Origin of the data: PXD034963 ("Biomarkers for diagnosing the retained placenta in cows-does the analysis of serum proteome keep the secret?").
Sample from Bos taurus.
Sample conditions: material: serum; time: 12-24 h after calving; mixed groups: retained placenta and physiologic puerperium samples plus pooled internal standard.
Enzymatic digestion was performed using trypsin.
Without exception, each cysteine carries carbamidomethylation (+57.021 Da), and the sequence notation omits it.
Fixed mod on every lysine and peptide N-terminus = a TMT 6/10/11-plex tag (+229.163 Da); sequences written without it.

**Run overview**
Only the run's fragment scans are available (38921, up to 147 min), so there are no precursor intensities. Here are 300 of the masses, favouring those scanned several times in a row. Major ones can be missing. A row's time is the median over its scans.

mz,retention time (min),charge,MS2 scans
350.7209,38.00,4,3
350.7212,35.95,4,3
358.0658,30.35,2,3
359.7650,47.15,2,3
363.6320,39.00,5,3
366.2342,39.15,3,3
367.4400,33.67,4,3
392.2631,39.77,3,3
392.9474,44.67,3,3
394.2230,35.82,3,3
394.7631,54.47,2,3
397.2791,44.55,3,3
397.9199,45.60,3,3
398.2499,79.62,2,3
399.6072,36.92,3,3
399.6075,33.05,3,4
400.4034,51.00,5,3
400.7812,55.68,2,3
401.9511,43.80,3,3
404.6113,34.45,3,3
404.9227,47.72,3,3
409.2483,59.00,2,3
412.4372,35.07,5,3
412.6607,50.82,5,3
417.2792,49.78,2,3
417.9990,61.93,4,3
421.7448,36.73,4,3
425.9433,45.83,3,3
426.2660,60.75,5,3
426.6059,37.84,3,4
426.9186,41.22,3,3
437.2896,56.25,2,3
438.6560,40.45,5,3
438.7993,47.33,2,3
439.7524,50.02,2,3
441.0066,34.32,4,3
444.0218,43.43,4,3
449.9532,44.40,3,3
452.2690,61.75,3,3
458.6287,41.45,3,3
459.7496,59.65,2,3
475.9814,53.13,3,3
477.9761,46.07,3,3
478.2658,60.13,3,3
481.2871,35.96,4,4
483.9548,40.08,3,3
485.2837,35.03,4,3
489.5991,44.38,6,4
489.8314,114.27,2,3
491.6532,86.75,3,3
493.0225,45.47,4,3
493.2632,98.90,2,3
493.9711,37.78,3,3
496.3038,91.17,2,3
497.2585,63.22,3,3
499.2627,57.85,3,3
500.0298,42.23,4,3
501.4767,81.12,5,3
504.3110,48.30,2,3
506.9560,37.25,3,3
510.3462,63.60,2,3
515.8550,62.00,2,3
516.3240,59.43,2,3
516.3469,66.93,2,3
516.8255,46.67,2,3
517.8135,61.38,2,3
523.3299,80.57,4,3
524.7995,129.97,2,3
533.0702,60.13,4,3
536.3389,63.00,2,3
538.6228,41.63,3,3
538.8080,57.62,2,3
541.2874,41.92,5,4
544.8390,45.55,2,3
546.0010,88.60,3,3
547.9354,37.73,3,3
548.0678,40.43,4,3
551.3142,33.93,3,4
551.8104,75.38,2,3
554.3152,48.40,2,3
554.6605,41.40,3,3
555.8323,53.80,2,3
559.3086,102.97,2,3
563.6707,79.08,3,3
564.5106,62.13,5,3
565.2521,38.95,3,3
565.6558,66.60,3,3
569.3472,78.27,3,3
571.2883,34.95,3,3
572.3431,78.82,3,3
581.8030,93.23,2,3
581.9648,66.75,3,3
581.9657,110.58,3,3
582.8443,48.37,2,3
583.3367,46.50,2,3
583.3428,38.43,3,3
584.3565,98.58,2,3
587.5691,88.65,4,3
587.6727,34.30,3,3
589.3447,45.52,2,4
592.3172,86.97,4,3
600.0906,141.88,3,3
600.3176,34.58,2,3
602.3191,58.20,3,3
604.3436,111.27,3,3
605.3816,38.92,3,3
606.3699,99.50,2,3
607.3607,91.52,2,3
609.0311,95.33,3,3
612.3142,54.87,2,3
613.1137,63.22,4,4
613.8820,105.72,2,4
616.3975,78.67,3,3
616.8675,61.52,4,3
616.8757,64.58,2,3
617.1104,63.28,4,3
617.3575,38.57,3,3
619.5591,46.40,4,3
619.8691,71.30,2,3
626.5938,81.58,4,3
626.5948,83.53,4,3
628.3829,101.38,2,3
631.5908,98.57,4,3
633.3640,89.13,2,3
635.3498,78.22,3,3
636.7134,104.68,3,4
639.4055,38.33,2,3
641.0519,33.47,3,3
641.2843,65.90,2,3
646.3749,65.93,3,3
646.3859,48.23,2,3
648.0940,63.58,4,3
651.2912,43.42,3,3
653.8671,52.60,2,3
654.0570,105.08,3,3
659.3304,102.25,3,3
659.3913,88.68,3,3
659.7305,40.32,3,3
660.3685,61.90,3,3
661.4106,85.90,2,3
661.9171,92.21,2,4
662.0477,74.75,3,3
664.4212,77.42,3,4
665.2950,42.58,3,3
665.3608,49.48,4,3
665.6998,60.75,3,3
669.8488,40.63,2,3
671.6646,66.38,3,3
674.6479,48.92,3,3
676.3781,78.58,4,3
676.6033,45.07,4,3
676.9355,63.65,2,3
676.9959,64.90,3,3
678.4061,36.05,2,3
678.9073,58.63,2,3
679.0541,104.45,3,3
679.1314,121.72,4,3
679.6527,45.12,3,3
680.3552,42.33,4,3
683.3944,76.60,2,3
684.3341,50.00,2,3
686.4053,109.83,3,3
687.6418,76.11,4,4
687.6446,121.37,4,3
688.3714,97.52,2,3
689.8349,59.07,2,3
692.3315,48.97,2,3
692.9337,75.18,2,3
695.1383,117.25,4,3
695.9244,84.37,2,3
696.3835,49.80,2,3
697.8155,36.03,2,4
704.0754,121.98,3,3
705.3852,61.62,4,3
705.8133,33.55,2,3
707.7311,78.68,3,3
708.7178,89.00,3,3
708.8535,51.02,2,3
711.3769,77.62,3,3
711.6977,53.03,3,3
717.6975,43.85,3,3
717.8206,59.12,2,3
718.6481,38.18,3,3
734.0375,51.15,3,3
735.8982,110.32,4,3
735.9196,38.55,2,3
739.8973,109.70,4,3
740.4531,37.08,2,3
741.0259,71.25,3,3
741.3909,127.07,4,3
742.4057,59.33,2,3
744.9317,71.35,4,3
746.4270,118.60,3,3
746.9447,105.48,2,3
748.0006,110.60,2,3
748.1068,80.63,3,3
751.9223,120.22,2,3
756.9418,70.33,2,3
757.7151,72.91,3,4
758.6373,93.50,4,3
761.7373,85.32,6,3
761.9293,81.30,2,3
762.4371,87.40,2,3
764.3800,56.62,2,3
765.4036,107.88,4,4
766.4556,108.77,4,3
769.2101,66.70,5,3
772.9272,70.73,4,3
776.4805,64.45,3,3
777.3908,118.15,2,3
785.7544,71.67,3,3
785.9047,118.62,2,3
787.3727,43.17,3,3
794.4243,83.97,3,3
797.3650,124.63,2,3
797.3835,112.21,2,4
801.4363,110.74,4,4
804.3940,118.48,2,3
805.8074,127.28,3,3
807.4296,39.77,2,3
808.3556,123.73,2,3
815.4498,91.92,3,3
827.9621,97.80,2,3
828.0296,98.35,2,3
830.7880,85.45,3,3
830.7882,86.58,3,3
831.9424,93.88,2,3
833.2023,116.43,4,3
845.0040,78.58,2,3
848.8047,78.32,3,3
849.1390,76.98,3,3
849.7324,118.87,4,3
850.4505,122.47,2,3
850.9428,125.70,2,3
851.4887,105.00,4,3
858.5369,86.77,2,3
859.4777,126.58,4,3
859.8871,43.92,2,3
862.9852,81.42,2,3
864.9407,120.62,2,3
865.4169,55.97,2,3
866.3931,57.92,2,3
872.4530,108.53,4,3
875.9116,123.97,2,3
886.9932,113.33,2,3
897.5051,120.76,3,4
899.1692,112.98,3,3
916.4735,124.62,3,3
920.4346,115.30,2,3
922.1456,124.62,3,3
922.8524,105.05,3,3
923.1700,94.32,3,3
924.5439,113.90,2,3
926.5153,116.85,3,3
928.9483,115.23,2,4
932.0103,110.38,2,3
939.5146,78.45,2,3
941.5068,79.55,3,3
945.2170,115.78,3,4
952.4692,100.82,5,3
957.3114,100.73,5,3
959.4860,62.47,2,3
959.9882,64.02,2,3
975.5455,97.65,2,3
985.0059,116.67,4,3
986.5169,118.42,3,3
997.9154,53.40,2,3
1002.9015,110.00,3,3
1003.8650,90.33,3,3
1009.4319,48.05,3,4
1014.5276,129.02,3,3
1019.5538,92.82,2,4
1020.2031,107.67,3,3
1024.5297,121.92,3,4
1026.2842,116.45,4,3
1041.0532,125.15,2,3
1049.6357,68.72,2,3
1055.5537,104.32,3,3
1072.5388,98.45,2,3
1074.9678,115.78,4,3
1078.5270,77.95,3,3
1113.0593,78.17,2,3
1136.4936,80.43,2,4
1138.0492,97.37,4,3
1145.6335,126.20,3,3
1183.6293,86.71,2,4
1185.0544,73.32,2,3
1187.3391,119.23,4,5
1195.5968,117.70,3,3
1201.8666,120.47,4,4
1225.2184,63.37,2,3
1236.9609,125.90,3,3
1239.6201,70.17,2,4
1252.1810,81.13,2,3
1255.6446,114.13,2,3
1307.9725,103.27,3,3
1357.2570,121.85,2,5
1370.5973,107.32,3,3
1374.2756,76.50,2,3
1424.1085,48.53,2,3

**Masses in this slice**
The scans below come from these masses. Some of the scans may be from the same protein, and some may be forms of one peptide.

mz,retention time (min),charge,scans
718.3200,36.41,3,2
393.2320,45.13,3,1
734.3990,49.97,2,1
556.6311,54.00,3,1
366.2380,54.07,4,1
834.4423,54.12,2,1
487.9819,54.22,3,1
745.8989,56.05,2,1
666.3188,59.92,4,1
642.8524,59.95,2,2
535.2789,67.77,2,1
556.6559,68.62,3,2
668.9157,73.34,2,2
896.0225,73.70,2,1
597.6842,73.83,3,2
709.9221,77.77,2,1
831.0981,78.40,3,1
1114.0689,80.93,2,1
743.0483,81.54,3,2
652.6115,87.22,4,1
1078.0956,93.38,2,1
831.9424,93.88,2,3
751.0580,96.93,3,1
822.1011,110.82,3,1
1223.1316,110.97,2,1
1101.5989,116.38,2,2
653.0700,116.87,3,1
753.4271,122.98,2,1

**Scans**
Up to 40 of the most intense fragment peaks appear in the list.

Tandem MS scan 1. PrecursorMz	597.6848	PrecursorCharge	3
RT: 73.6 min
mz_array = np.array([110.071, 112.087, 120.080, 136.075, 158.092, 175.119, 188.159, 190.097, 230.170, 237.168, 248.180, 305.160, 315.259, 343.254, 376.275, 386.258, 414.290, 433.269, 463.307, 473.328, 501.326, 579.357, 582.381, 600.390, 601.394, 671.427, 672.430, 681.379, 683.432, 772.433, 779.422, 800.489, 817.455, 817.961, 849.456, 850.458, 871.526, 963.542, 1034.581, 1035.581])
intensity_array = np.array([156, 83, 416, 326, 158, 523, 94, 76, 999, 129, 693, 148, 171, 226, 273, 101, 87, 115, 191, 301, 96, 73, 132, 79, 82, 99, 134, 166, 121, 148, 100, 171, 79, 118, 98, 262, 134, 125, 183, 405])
Fragment matches: y1 +K at 376.275, y2 +S at 463.307, y4 +SM at 681.379, b2 +GV at 386.258, b4 +PV at 582.381, b5 +T at 683.432, whole tag at 230.170
Assignment: GVPVTVTAGVSMSK, high, 90%
Further peaks fit a co-eluting peptide: LASVAAGAFR (2+, m/z 596.36): y1 at 175.119, b2 at 414.290, b3 at 501.326, b4 at 600.390, b5 at 671.427, y9 at 849.456

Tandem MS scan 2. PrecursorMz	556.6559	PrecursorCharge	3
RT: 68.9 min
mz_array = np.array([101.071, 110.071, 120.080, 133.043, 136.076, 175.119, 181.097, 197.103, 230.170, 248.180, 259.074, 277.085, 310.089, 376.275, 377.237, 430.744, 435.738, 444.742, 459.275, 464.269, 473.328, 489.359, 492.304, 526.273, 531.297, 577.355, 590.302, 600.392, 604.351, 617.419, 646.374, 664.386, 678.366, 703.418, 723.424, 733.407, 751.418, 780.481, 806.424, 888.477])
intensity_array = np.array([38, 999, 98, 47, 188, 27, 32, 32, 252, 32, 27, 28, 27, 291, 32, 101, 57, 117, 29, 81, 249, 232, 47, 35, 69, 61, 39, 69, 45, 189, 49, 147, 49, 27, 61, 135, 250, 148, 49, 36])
Fragment matches: y1 +K at 376.275, y2 +L at 489.359, y3 +Q at 617.419, y4 +Y at 780.481, y5^2+ +H at 459.275, b1 +F at 377.237, b2 +S at 464.269, b3 +I at 577.355, b4 +S at 664.386, b5 +S at 751.418, b6 +H at 888.477, b6^2+ at 444.742, b7^2+ +Y at 526.273, b8^2+ +Q at 590.302, y3-NH3 at 600.392, b5-H2O at 733.407, b6-H2O^2+ at 435.738, a5 at 723.424, Imm-Q at 101.071, Imm-H at 110.071, Imm-F at 120.080, Imm-Y at 136.076, whole tag at 230.170
Assignment: FSISSHYQLK, very high, 99%

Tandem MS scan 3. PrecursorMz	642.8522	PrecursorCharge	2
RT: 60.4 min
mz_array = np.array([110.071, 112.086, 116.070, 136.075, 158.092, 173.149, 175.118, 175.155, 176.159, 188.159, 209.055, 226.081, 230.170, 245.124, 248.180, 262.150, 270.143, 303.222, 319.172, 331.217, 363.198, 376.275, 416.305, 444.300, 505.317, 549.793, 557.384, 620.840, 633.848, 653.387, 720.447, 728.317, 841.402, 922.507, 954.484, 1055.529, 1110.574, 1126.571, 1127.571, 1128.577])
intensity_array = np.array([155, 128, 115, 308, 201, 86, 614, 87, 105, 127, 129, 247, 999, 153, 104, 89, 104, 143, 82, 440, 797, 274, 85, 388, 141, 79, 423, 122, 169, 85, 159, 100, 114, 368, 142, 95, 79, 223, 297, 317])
Fragment matches: y1 +R at 175.118, y2 +S at 262.150, y3 +T at 363.198, y6 +YSD at 728.317, y7 +I at 841.402, y8 +L at 954.484, b1 +T at 331.217, b2 +L at 444.300, b3 +I at 557.384, b4 +Y at 720.447, b6 +SD at 922.507, b8 +TS at 1110.574, y1-NH3 at 158.092, y2-NH3 at 245.124, a1 at 303.222, a2 at 416.305, precursor-H2O^2+ at 633.848, Imm-R-NH3 at 112.086, Imm-Y at 136.075, whole tag at 230.170
Assignment: TLIYSDTSR, moderate, 75%

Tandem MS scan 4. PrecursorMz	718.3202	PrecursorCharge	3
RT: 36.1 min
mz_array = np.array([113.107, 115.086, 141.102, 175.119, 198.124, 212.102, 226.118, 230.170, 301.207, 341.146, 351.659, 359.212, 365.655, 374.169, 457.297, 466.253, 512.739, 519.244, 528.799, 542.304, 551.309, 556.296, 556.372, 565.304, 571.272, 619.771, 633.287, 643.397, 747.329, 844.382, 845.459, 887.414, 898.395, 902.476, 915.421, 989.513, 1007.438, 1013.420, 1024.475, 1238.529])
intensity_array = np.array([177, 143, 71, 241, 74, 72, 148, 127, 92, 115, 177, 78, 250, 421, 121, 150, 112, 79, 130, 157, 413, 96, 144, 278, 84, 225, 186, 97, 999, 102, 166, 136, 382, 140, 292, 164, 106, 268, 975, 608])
Fragment matches: y1 +R at 175.119, y4 +PGH at 466.253, y9 at 898.395, y10 +N(deam) at 1013.420, y12 +PQ at 1238.529, y12^2+ at 619.771, b1 +E at 359.212, b2 +C at 519.244, b3 +N at 633.287, b4 +N at 747.329, b5 +P at 844.382, b6 +A at 915.421, internal PQ-CO at 198.124, internal NP at 212.102, internal PQ at 226.118, internal PQN(deam) at 341.146, whole tag at 230.170
Assignment: ECNNPAPQN(deam)GGASCPGHR, very high, 99%

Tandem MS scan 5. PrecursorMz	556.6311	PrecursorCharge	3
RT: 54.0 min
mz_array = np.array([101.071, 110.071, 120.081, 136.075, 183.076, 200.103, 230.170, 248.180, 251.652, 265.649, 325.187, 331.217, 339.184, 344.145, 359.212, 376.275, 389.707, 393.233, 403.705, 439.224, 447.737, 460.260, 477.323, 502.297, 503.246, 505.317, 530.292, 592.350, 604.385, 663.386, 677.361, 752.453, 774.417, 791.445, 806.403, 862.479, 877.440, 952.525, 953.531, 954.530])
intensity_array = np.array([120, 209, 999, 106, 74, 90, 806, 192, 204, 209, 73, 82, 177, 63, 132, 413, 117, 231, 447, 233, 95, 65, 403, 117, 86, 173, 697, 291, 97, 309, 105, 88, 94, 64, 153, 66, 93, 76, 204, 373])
Fragment matches: y1 +K at 376.275, y2 +T at 477.323, y3 +D at 592.350, y4 +A at 663.386, y5 +Q at 791.445, y6 +A at 862.479, b1 +Y at 393.233, b2 +H at 530.292, b2^2+ at 265.649, b3 +F at 677.361, b3^2+ at 339.184, b4 +E at 806.403, b4^2+ at 403.705, b5 +A at 877.440, b5^2+ at 439.224, y5-NH3 at 774.417, a2 at 502.297, internal AQ at 200.103, Imm-Q at 101.071, Imm-H at 110.071, Imm-F at 120.081, Imm-Y at 136.075, whole tag at 230.170
Assignment: YHFEAQADTK, very high, 99%

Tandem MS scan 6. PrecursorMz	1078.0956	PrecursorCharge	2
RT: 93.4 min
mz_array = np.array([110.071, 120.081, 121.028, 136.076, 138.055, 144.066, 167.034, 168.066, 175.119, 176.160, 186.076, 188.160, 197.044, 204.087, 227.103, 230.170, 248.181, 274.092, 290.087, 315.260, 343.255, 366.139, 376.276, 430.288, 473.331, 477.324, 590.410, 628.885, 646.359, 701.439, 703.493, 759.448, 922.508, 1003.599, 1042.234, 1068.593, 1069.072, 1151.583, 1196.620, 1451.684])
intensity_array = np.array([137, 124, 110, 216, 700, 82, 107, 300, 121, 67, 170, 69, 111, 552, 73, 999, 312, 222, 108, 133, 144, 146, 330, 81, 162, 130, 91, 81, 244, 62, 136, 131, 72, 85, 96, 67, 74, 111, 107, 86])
Fragment matches: y1 +K at 376.276, y2 +T at 477.324, y3 +L at 590.410, y4 +L at 703.493, y7 +AND at 1003.599, b1 +I at 343.255, b2 +S at 430.288, b4 +SE at 646.359, b5 +I at 759.448, b6 +Y at 922.508, b8 +ND at 1151.583, b11 +AND at 1451.684, a1 at 315.260, precursor-H2O^2+ at 1068.593, precursor-NH3^2+ at 1069.072, Imm-Y at 136.076, whole tag at 230.170
Assignment: ISSEIYNDANDLLTK with an M+1 precursor, very high, 99%

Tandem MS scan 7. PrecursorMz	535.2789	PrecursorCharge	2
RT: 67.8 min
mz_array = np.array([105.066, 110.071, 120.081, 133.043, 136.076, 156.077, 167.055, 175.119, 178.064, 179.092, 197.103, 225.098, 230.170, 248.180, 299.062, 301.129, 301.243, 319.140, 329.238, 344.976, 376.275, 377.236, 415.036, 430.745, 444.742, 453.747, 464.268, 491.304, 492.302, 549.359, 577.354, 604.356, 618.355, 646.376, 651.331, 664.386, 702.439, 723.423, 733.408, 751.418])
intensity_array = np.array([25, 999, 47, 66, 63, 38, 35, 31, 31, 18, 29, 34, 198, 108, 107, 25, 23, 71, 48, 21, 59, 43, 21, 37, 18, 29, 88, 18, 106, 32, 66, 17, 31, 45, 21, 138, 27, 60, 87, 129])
Compared with scan 2, the neutral mass is about 598.40 Da lighter. Recurring here: scan 2's b1, b2, b3, b4, b5 and b6^2+.
Fragment matches: y2 +HY at 319.140, b1 +F at 377.236, b2 +S at 464.268, b3 +I at 577.354, b4 +S at 664.386, b5 +S at 751.418, b6^2+ +H at 444.742, y2-H2O at 301.129, b4-H2O at 646.376, b5-H2O at 733.408, a3 at 549.359, a5 at 723.423, internal SH-CO at 197.103, internal SH at 225.098, Imm-H at 110.071, Imm-F at 120.081, Imm-Y at 136.076, whole tag at 230.170
Assignment: FSISSHY, very high, 98%

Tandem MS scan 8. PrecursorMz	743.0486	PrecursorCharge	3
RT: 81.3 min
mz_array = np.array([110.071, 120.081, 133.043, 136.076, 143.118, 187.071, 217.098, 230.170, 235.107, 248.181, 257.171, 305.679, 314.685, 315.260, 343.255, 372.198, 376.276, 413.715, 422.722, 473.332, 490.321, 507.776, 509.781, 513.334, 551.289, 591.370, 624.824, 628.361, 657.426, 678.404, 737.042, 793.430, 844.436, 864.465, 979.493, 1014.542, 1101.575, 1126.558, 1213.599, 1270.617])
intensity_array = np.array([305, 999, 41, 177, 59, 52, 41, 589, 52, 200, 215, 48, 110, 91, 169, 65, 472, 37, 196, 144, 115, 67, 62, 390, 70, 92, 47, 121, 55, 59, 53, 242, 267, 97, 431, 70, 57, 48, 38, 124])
Fragment matches: y1 +K at 376.276, y2 +H at 513.334, y2^2+ at 257.171, y3 +D at 628.361, y3^2+ at 314.685, y4^2+ +D at 372.198, y5 +T at 844.436, y5^2+ at 422.722, y7 +GI at 1014.542, y7^2+ at 507.776, y8 +S at 1101.575, y8^2+ at 551.289, y9^2+ +F at 624.824, b1 +I at 343.255, b2 +F at 490.321, b3 +T at 591.370, b4 +S at 678.404, b5 +D at 793.430, b6 +A at 864.465, b7 +D at 979.493, b8 +F at 1126.558, b9 +S at 1213.599, b10 +G at 1270.617, y3-H2O^2+ at 305.679, y5-H2O^2+ at 413.715, a1 at 315.260, precursor-H2O^3+ at 737.042, internal DA at 187.071, internal FS-H2O at 217.098, internal FS at 235.107, Imm-H at 110.071, Imm-F at 120.081, whole tag at 230.170
Assignment: IFTSDADFSGITDDHK, very high, 99%

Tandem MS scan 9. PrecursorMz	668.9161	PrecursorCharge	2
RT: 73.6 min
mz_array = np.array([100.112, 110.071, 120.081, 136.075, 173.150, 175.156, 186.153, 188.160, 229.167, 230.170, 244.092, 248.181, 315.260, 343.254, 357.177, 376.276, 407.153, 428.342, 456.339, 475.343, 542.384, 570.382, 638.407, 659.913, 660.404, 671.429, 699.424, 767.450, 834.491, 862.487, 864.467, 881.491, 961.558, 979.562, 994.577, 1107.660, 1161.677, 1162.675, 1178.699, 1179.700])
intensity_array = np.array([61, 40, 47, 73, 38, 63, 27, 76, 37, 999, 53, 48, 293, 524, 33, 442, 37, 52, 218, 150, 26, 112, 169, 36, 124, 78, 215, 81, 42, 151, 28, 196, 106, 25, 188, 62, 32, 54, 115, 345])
Fragment matches: y1 +K at 376.276, y2 +V at 475.343, y3 +Y at 638.407, y4 +E at 767.450, y5 +N at 881.491, y6 +I at 994.577, b1 +L at 343.254, b2 +I at 456.339, b3 +N at 570.382, b4 +E at 699.424, b5 +Y at 862.487, b6 +V at 961.558, y5-NH3 at 864.467, a1 at 315.260, a2 at 428.342, a3 at 542.384, a4 at 671.429, a5 at 834.491, precursor-H2O^2+ at 659.913, precursor-NH3^2+ at 660.404, internal NE at 244.092, internal INE at 357.177, internal NEY at 407.153, Imm-Y at 136.075, whole tag at 230.170
Assignment: LINEYVK, very high, 99%

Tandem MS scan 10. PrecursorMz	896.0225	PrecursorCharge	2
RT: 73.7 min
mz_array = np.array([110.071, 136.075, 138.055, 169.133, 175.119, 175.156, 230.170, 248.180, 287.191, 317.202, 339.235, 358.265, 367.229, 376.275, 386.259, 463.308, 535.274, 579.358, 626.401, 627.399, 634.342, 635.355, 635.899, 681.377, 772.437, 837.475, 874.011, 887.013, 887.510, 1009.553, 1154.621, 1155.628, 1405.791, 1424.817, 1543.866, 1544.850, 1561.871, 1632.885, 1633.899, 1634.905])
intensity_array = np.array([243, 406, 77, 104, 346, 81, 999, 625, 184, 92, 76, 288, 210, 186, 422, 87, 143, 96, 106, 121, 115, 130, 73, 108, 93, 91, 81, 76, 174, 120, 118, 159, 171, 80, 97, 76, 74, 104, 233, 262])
The same neutral mass as scan 1, in a different charge state and at about the same time. Shared peaks include scan 1's b2, y1, y2 and y4.
Fragment matches: y1 +K at 376.275, y2 +S at 463.308, y4 +SM at 681.377, y6 +GV at 837.475, y8 +TA at 1009.553, y12 at 1405.791, b1 +G at 287.191, b2 +V at 386.259, a2 at 358.265, precursor-H2O^2+ at 887.013, precursor-NH3^2+ at 887.510, whole tag at 230.170
Assignment: GVPVTVTAGVSMSK, very high, 99%

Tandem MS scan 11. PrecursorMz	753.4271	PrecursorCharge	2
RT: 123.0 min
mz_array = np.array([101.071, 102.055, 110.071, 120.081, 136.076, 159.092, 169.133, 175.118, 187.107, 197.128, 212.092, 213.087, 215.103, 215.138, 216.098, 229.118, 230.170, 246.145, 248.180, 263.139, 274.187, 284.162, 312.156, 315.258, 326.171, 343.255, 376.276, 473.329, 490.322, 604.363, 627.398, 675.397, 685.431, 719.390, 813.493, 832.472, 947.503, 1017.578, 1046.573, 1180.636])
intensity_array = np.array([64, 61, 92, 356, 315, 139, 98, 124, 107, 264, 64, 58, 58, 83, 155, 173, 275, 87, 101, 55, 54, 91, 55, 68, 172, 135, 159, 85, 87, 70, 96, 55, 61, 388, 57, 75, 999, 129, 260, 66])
Fragment matches: y2 +NL at 246.145, b1 +L at 343.255, b2 +F at 490.322, b3 +N at 604.363, b4 +D at 719.390, b5 +L at 832.472, b6 +D at 947.503, b7 +V at 1046.573, y2-NH3 at 229.118, a1 at 315.258, internal DV-CO at 187.107, internal LT-H2O at 197.128, internal DV at 215.103, internal LT at 215.138, internal TN at 216.098, Imm-F at 120.081, whole tag at 230.170
Assignment: LFNDLDVLTNL, very high, 99%

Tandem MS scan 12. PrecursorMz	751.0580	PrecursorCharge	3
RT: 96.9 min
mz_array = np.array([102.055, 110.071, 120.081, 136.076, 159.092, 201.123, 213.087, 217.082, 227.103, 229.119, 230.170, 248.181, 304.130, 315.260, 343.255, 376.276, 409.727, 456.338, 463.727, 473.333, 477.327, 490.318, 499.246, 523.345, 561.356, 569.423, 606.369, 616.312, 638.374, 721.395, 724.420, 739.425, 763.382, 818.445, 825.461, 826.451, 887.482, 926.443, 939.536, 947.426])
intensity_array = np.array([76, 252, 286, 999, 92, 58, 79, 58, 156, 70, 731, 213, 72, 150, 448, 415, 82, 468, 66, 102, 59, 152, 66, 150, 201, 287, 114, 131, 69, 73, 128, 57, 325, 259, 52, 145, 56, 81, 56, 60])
Fragment matches: y1 +K at 376.276, y2 +F at 523.345, y3 +N(deam) at 638.374, y4 +T at 739.425, y5 +S at 826.451, y6 +L at 939.536, b4 at 616.312, b5 +F at 763.382, b6 +Y at 926.443, Imm-E at 102.055, Imm-F at 120.081, Imm-Y at 136.076, whole tag at 230.170
Assignment: DAEAFYASEVLSTN(deam)FK, very high, 99%

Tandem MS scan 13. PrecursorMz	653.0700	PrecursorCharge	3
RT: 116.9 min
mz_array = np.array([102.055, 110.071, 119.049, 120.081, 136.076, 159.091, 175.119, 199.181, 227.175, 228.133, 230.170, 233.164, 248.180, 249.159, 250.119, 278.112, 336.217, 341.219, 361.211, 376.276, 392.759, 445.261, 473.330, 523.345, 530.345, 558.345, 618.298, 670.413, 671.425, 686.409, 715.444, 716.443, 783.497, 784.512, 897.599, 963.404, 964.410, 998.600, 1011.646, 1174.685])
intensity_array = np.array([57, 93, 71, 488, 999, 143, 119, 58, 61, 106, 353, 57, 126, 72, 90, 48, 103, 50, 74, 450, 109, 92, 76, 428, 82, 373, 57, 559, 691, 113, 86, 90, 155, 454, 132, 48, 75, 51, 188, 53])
Fragment matches: y1 +K at 376.276, y2 +F at 523.345, y3 +F at 670.413, y4 +I at 783.497, b2 +TN at 445.261, b3 +L at 558.345, b4 +I at 671.425, b5 +L at 784.512, b6 +L at 897.599, b7 +N at 1011.646, a3 at 530.345, internal LI-CO at 199.181, internal LI at 227.175, internal NL at 228.133, internal NY-CO at 250.119, internal NY at 278.112, internal NLI at 341.219, Imm-F at 120.081, Imm-Y at 136.076, whole tag at 230.170
Assignment: TNLILLNYIFFK, very high, 99%

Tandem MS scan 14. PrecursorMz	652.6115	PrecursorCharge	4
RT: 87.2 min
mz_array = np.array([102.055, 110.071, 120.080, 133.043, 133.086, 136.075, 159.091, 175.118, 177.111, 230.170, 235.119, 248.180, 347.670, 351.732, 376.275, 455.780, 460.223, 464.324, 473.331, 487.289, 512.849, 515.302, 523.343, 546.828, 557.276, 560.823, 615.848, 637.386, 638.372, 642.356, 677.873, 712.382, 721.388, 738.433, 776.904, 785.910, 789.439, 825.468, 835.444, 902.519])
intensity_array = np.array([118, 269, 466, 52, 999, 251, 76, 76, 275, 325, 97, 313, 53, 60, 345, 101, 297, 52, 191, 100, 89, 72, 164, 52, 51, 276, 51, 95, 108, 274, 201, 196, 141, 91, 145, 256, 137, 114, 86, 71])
Fragment matches: y1 +K at 376.275, y2 +F at 523.343, y3 +N at 637.386, y4 +T at 738.433, y5 +S at 825.468, b2^2+ +KD at 351.732, b5^2+ +AEA at 487.289, b6^2+ +F at 560.823, b7^2+ +Y at 642.356, b8^2+ +A at 677.873, b9^2+ +S at 721.388, b10^2+ +E at 785.910, b11^2+ +V at 835.444, b9-H2O^2+ at 712.382, b10-H2O^2+ at 776.904, Imm-E at 102.055, Imm-F at 120.080, Imm-Y at 136.075, whole tag at 230.170
Assignment: KDAEAFYASEVLSTNFK, very high, 99%

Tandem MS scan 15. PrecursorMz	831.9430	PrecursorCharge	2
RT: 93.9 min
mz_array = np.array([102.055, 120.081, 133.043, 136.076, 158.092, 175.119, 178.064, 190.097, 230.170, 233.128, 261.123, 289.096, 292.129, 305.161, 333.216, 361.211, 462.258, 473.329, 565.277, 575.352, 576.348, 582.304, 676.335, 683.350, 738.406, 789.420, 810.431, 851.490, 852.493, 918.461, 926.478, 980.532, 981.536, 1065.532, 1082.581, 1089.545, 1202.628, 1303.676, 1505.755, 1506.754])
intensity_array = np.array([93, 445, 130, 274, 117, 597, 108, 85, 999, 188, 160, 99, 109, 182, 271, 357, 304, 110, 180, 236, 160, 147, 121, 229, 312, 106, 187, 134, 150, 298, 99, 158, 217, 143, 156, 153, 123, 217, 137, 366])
Fragment matches: y1 +R at 175.119, y4 +PYF at 582.304, y5 +T at 683.350, b1 +M at 361.211, b2 +T at 462.258, b4 +LY at 738.406, b5 +L at 851.490, b6 +E at 980.532, y1-NH3 at 158.092, y2-NH3 at 305.161, y4-NH3 at 565.277, a1 at 333.216, internal PY-CO at 233.128, internal PY at 261.123, Imm-E at 102.055, Imm-F at 120.081, Imm-Y at 136.076, whole tag at 230.170
Assignment: MTLYLETPYFR, very high, 99%

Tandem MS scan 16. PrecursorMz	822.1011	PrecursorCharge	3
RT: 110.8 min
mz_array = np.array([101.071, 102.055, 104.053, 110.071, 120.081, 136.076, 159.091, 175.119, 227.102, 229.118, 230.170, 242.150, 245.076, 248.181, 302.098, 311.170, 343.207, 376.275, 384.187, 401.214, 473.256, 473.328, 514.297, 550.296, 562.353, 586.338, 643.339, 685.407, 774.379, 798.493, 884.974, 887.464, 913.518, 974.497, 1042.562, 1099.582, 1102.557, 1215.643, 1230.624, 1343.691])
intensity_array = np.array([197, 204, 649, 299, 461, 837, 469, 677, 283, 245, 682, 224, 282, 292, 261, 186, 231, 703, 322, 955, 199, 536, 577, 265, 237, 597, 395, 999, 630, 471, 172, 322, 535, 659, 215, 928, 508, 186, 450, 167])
Fragment matches: y1 +R at 175.119, y3 +PE at 401.214, y4 +L at 514.297, y5 +E at 643.339, y6 +M at 774.379, y7 +L at 887.464, y8 +S at 974.497, y9 +Q at 1102.557, y10 +L at 1215.643, b2 +EN at 473.256, b3 +I at 586.338, b4 +V at 685.407, b5 +L at 798.493, b6 +D at 913.518, b7 +E at 1042.562, b8 +G at 1099.582, y3-NH3 at 384.187, internal PE at 227.102, internal LD at 229.118, internal LQ at 242.150, internal DE at 245.076, internal DEG at 302.098, Imm-Q at 101.071, Imm-E at 102.055, Imm-M at 104.053, whole tag at 230.170
Assignment: ENIVLDEGM(ox)LQSLMELPER with an M+3 precursor, high, 90%

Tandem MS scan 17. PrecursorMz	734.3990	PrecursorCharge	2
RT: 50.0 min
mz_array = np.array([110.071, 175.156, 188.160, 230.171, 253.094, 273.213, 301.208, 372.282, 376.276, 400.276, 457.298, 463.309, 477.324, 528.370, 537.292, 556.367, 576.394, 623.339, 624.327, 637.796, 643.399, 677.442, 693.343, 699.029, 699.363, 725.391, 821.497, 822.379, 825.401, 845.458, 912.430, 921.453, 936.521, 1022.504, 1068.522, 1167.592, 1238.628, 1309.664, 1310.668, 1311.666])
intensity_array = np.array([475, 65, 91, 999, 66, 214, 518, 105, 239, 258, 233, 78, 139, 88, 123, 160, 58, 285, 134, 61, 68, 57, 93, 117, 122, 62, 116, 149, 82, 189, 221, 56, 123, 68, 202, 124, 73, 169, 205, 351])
Fragment matches: y1 +K at 376.276, y2 +S at 463.309, y3 +C at 623.339, y5 +SD at 825.401, y6 +S at 912.430, y8 +GV at 1068.522, y9 +V at 1167.592, b1 +A at 301.208, b2 +V at 400.276, b3 +G at 457.298, b4 +V at 556.367, b5 +S at 643.399, b7 +SD at 845.458, a1 at 273.213, a2 at 372.282, a4 at 528.370, precursor-H2O^2+ at 725.391, whole tag at 230.171
Assignment: AVGVSSDCSK, moderate, 75%

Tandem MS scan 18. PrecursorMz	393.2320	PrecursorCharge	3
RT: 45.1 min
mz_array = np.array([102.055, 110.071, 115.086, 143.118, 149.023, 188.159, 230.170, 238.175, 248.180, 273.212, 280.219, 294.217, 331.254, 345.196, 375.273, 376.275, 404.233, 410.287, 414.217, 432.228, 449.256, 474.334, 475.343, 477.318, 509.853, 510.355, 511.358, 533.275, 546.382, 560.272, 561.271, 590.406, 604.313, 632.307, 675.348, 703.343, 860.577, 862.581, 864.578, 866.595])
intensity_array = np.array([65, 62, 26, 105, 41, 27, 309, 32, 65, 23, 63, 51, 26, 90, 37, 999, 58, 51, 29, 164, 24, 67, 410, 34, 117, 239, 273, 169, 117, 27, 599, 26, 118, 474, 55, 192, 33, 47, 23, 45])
Fragment matches: y1 +K at 376.275, y2 +V at 475.343, y2^2+ at 238.175, y3 +A at 546.382, b1 +D at 345.196, b2 +S at 432.228, b3 +E at 561.271, b4 +A at 632.307, b5 +A at 703.343, b2-H2O at 414.217, a2 at 404.233, a3 at 533.275, a4 at 604.313, a5 at 675.348, Imm-E at 102.055, whole tag at 230.170
Assignment: DSEAAVK, very high, 99%

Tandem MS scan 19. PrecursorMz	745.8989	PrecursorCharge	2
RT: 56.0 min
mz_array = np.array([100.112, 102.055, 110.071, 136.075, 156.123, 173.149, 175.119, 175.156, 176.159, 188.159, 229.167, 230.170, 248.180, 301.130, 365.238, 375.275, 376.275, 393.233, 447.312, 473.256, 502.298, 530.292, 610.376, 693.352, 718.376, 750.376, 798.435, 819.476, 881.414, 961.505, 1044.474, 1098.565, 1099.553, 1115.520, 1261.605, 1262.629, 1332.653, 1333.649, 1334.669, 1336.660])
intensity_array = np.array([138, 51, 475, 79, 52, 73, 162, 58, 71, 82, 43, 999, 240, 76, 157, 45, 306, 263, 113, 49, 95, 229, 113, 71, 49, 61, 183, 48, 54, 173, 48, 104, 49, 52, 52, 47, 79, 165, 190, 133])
Fragment matches: y1 +K at 376.275, y2 +A at 447.312, y3 +Y at 610.376, y5 +GM at 798.435, y6 +Y at 961.505, y7 +H at 1098.565, b1 +Y at 393.233, b2 +H at 530.292, b3 +Y at 693.352, b4 +G at 750.376, b5 +M at 881.414, b6 +Y at 1044.474, b7 +A at 1115.520, a1 at 365.238, a2 at 502.298, internal HY at 301.130, Imm-H at 110.071, Imm-Y at 136.075, whole tag at 230.170
Assignment: YHYGMYAK, very high, 99%

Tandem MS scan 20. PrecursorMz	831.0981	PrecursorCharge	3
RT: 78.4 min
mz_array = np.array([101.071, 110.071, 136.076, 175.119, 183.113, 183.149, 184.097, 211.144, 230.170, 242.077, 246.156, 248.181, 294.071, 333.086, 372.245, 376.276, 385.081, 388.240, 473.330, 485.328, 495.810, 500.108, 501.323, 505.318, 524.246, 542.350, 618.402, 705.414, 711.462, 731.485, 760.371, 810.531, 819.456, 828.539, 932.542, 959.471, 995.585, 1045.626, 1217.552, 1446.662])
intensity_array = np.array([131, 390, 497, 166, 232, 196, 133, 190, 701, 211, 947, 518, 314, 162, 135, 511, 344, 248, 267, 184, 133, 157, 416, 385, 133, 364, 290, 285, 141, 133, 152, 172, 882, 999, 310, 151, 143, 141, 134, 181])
Fragment matches: y1 +R at 175.119, y2 +A at 246.156, y4 +YD at 524.246, y6 +HV at 760.371, y8 +AQ at 959.471, y10 +EE at 1217.552, y12 +TQ at 1446.662, b2 +AA at 372.245, b3 +L at 485.328, b4 +G at 542.350, b5 +Y at 705.414, b6 +N at 819.456, b7 +I at 932.542, b8 +L at 1045.626, Imm-Q at 101.071, Imm-H at 110.071, Imm-Y at 136.076, whole tag at 230.170
Assignment: AALGYNILTQEEAQHVYDAR, very high, 99%

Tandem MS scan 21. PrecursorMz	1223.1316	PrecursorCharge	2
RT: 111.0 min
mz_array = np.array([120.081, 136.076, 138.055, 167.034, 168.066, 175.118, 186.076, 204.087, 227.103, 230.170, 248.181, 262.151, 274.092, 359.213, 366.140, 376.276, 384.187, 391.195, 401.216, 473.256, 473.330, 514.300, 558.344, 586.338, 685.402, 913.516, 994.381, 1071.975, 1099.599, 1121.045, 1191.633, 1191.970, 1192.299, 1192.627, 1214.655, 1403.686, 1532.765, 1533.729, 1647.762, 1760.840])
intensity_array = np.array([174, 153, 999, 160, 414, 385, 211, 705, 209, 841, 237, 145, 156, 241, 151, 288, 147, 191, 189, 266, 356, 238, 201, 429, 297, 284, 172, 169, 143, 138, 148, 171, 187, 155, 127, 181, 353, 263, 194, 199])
Fragment matches: y1 +R at 175.118, y3 +PE at 401.216, y4 +L at 514.300, y12 at 1403.686, y13 +E at 1532.765, y14 +D at 1647.762, y15 +L at 1760.840, b1 +E at 359.213, b2 +N at 473.256, b3 +I at 586.338, b4 +V at 685.402, b6 +LD at 913.516, b8 +EG at 1099.599, y3-NH3 at 384.187, a3 at 558.344, whole tag at 230.170
Assignment: ENIVLDEGMLQSLMELPER, very high, 99%

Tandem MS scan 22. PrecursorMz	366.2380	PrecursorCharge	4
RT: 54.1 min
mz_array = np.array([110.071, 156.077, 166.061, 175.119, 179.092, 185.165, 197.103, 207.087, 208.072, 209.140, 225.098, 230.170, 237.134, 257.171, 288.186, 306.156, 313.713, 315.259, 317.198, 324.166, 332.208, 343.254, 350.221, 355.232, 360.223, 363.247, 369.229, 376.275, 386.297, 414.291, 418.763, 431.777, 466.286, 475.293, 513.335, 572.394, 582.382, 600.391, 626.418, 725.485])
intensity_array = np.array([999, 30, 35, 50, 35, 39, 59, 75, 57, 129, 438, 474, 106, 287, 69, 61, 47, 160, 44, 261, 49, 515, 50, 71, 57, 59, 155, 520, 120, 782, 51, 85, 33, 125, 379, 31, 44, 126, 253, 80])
Fragment matches: y1 +K at 376.275, y2 +H at 513.335, y2^2+ at 257.171, y3 +I at 626.418, y3^2+ at 313.713, y4 +V at 725.485, y4^2+ at 363.247, y5^2+ +H at 431.777, y5^3+ at 288.186, y6^2+ +S at 475.293, y6^3+ at 317.198, y7^3+ +V at 350.221, b1 +L at 343.254, b2 +A at 414.291, b4 +VS at 600.391, b5^2+ +H at 369.229, b6^2+ +V at 418.763, y6-H2O^2+ at 466.286, b4-H2O at 582.382, b5-H2O^2+ at 360.223, a1 at 315.259, a2 at 386.297, a4 at 572.394, internal SH-CO at 197.103, internal SH-H2O at 207.087, internal HV-CO at 209.140, internal SH at 225.098, internal HV at 237.134, internal VSH-H2O at 306.156, internal VSH at 324.166, Imm-H at 110.071, whole tag at 230.170
Assignment: LAVSHVIHK, very high, 99%

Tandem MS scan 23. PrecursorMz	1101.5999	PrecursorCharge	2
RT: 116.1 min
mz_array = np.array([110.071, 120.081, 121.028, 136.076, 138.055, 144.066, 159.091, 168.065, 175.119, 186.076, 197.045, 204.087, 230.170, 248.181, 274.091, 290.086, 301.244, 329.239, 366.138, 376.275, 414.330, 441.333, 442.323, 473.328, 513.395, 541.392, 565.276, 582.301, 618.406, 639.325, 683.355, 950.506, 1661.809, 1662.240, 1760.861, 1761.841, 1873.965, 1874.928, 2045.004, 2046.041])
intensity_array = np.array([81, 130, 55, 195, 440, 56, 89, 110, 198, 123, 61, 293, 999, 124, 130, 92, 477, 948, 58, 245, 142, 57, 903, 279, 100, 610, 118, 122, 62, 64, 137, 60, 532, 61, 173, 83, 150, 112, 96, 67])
Relative to scan 15, the neutral mass is about 539.31 Da heavier. The peaks in common include that scan's y1, y4 and y5.
Fragment matches: y1 +R at 175.119, y4 +PYF at 582.301, y5 +T at 683.355, y13 at 1661.809, y14 +V at 1760.861, y15 +I at 1873.965, b1 +V at 329.239, b2 +I at 442.323, b3 +V at 541.392, y4-NH3 at 565.276, a1 at 301.244, a2 at 414.330, a3 at 513.395, Imm-F at 120.081, Imm-Y at 136.076, whole tag at 230.170
Assignment: VIVPMMTLYLETPYFR, high, 90%

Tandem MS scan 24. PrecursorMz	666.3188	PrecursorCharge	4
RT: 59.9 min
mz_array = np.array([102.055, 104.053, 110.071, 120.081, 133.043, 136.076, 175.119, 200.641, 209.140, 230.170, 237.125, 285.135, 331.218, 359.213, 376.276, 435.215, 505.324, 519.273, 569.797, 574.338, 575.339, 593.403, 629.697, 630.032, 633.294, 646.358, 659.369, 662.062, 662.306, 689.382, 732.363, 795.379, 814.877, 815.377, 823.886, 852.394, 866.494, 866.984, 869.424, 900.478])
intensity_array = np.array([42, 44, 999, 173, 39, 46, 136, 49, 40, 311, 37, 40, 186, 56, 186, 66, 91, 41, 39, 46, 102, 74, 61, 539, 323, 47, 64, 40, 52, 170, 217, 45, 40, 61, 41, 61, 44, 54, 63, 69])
Fragment matches: y1 +R at 175.119, y5 at 633.294, y6 +V at 732.363, y7 +H at 869.424, y7^2+ at 435.215, b1 +T at 331.218, b3 +PF at 575.339, b4 +N at 689.382, b6 +PN at 900.478, b7^2+ +H at 519.273, b8^2+ +T at 569.797, b12^2+ at 823.886, y7-NH3 at 852.394, b12-H2O^2+ at 814.877, b12-NH3^2+ at 815.377, precursor-NH3^4+ at 662.062, internal FH at 285.135, Imm-E at 102.055, Imm-H at 110.071, Imm-F at 120.081, Imm-Y at 136.076, whole tag at 230.170
Assignment: TPFNPNHTYESEFHVSQNER, very high, 99%

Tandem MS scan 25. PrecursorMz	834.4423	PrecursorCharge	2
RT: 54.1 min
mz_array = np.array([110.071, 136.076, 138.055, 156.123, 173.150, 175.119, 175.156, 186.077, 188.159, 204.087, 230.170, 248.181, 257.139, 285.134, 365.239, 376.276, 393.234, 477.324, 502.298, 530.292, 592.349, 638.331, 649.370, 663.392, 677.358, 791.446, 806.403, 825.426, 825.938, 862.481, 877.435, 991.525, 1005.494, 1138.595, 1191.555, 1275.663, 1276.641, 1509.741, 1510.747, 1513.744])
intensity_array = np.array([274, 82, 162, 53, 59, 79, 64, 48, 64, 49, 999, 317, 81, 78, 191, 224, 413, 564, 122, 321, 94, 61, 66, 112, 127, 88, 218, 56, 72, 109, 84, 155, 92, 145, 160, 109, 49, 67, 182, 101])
Same neutral mass as scan 5, in a different charge state and at about the same time. The peaks in common include scan 5's b4, b5, y1, y2, y3, y4, y5 and y6.
Fragment matches: y1 +K at 376.276, y2 +T at 477.324, y3 +D at 592.349, y4 +A at 663.392, y5 +Q at 791.446, y6 +A at 862.481, y7 +E at 991.525, y8 +F at 1138.595, y9 +H at 1275.663, y9^2+ at 638.331, b1 +Y at 393.234, b2 +H at 530.292, b3 +F at 677.358, b4 +E at 806.403, b5 +A at 877.435, b6 +Q at 1005.494, b8 +AD at 1191.555, a1 at 365.239, a2 at 502.298, a3 at 649.370, precursor-NH3^2+ at 825.938, internal HF-CO at 257.139, internal HF at 285.134, Imm-H at 110.071, Imm-Y at 136.076, whole tag at 230.170
Assignment: YHFEAQADTK, very high, 99%

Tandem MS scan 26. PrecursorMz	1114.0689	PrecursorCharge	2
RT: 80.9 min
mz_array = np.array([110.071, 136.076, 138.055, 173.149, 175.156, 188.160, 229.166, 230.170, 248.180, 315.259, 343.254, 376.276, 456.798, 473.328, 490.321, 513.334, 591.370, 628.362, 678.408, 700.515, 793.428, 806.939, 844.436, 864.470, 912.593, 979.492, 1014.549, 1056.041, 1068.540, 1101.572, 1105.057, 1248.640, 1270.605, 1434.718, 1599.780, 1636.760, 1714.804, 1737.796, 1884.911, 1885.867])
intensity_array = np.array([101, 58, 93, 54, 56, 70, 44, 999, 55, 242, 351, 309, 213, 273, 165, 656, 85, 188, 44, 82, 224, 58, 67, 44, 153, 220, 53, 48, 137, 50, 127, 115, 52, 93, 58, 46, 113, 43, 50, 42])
The same neutral mass as scan 8, in a different charge state and at about the same time. Recurring here: that scan's b7, b10, y1, y2, y3, y5, y7 and y8.
Fragment matches: y1 +K at 376.276, y2 +H at 513.334, y3 +D at 628.362, y5 +TD at 844.436, y7 +GI at 1014.549, y8 +S at 1101.572, y9 +F at 1248.640, y11 +AD at 1434.718, y13 +SD at 1636.760, y14 +T at 1737.796, b1 +I at 343.254, b2 +F at 490.321, b3 +T at 591.370, b4 +S at 678.408, b5 +D at 793.428, b6 +A at 864.470, b7 +D at 979.492, b10 +FSG at 1270.605, b13 +ITD at 1599.780, b14 +D at 1714.804, a1 at 315.259, precursor-H2O^2+ at 1105.057, Imm-H at 110.071, whole tag at 230.170
Assignment: IFTSDADFSGITDDHK, very high, 99%

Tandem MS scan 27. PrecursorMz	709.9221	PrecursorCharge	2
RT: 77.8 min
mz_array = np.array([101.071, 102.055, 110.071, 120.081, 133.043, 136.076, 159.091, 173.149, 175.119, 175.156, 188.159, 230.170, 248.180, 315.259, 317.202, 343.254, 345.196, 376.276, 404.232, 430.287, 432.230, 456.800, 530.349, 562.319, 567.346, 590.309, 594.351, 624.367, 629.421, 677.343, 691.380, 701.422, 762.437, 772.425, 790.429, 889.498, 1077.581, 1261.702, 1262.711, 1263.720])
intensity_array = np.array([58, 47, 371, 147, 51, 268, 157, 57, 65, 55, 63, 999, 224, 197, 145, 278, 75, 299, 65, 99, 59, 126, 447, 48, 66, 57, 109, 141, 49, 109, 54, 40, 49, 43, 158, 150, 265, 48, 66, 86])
Fragment matches: y1 +K at 376.276, y3 +PG at 530.349, y4 +V at 629.421, b1 +S at 317.202, b2 +S at 404.232, b3 +W at 590.309, b4 +S at 677.343, b5 +L at 790.429, b6 +V at 889.498, b5-H2O at 772.425, a3 at 562.319, a5 at 762.437, Imm-W at 159.091, whole tag at 230.170
Assignment: SSWSLVPGK, very high, 99%

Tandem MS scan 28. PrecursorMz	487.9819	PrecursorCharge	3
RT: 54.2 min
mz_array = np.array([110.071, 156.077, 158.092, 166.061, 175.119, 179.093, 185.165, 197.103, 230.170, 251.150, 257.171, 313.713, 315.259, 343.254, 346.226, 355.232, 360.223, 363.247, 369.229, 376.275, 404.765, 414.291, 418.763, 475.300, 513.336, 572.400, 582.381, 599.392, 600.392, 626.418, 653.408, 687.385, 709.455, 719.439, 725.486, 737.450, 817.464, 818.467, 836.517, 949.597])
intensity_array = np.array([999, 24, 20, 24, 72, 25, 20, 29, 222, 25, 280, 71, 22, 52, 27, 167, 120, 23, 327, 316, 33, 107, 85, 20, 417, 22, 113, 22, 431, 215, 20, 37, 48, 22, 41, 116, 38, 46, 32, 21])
The same neutral mass as scan 22, in a different charge state and at about the same time. The peaks in common include scan 22's b6^2+, y1, y2, y2^2+, y3, y3^2+, y4 and y4^2+.
Fragment matches: y1 +K at 376.275, y2 +H at 513.336, y2^2+ at 257.171, y3 +I at 626.418, y3^2+ at 313.713, y4 +V at 725.486, y4^2+ at 363.247, b1 +L at 343.254, b2 +A at 414.291, b4 +VS at 600.392, b5 +H at 737.450, b5^2+ at 369.229, b6 +V at 836.517, b6^2+ at 418.763, b7 +I at 949.597, b7^2+ at 475.300, b4-H2O at 582.381, b5-H2O at 719.439, b5-H2O^2+ at 360.223, a1 at 315.259, a4 at 572.400, a5 at 709.455, internal IH at 251.150, Imm-H at 110.071, whole tag at 230.170
Assignment: LAVSHVIHK, very high, 99%

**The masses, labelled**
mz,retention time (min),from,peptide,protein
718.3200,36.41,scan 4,ECNNPAPQN(deam)GGASCPGHR,C8A
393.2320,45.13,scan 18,DSEAAVK,SERPINA3-7
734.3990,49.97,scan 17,AVGVSSDCSK (uncertain),-
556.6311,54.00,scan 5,YHFEAQADTK,C8A
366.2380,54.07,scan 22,LAVSHVIHK,SERPINA3-7
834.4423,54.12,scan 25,YHFEAQADTK,C8A
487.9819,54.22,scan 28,LAVSHVIHK,SERPINA3-7
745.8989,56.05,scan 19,YHYGMYAK,C8A
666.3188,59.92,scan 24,TPFNPNHTYESEFHVSQNER,SERPINA3-7
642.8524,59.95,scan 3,TLIYSDTSR (uncertain),-
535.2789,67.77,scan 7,FSISSHY,SERPINA3-7
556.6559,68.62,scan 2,FSISSHYQLK,SERPINA3-7
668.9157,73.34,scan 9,LINEYVK,SERPINA3-7
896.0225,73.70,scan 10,GVPVTVTAGVSMSK,C8A
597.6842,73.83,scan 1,GVPVTVTAGVSMSK,C8A
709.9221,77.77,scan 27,SSWSLVPGK,APOC4
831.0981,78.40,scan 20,AALGYNILTQEEAQHVYDAR,C8A
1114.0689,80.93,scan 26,IFTSDADFSGITDDHK,a variant or close relative of SERPINA3-7
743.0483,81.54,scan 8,IFTSDADFSGITDDHK,a variant or close relative of SERPINA3-7
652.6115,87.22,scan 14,KDAEAFYASEVLSTNFK,SERPINA3-7
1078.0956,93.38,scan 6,ISSEIYNDANDLLTK with an M+1 precursor,C8A
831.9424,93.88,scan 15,MTLYLETPYFR,SERPINA3-7
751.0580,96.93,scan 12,DAEAFYASEVLSTN(deam)FK,SERPINA3-7
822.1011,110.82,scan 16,ENIVLDEGM(ox)LQSLMELPER with an M+3 precursor,C8A
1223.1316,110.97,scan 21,ENIVLDEGMLQSLMELPER,C8A
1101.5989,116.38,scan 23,VIVPMMTLYLETPYFR,SERPINA3-7
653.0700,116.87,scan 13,TNLILLNYIFFK,SERPINA3-7
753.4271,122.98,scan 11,LFNDLDVLTNL,SERPINA3-7

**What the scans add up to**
- Scans 1, 4, 5, 6, 10, 16, 19, 20, 21 and 25: 7 peptides of Complement C8 alpha chain (C8A, F1MX87). These scans cover residues 155-174, 218-242, 261-274, 309-335 and 566-583 of its 589 residues.
- Scans 2, 7, 8, 9, 11, 12, 13, 14, 15, 18, 22, 23, 24, 26 and 28: 13 peptides of Serpin A3-7 (SERPINA3-7, A2I7N3) or of its close relatives.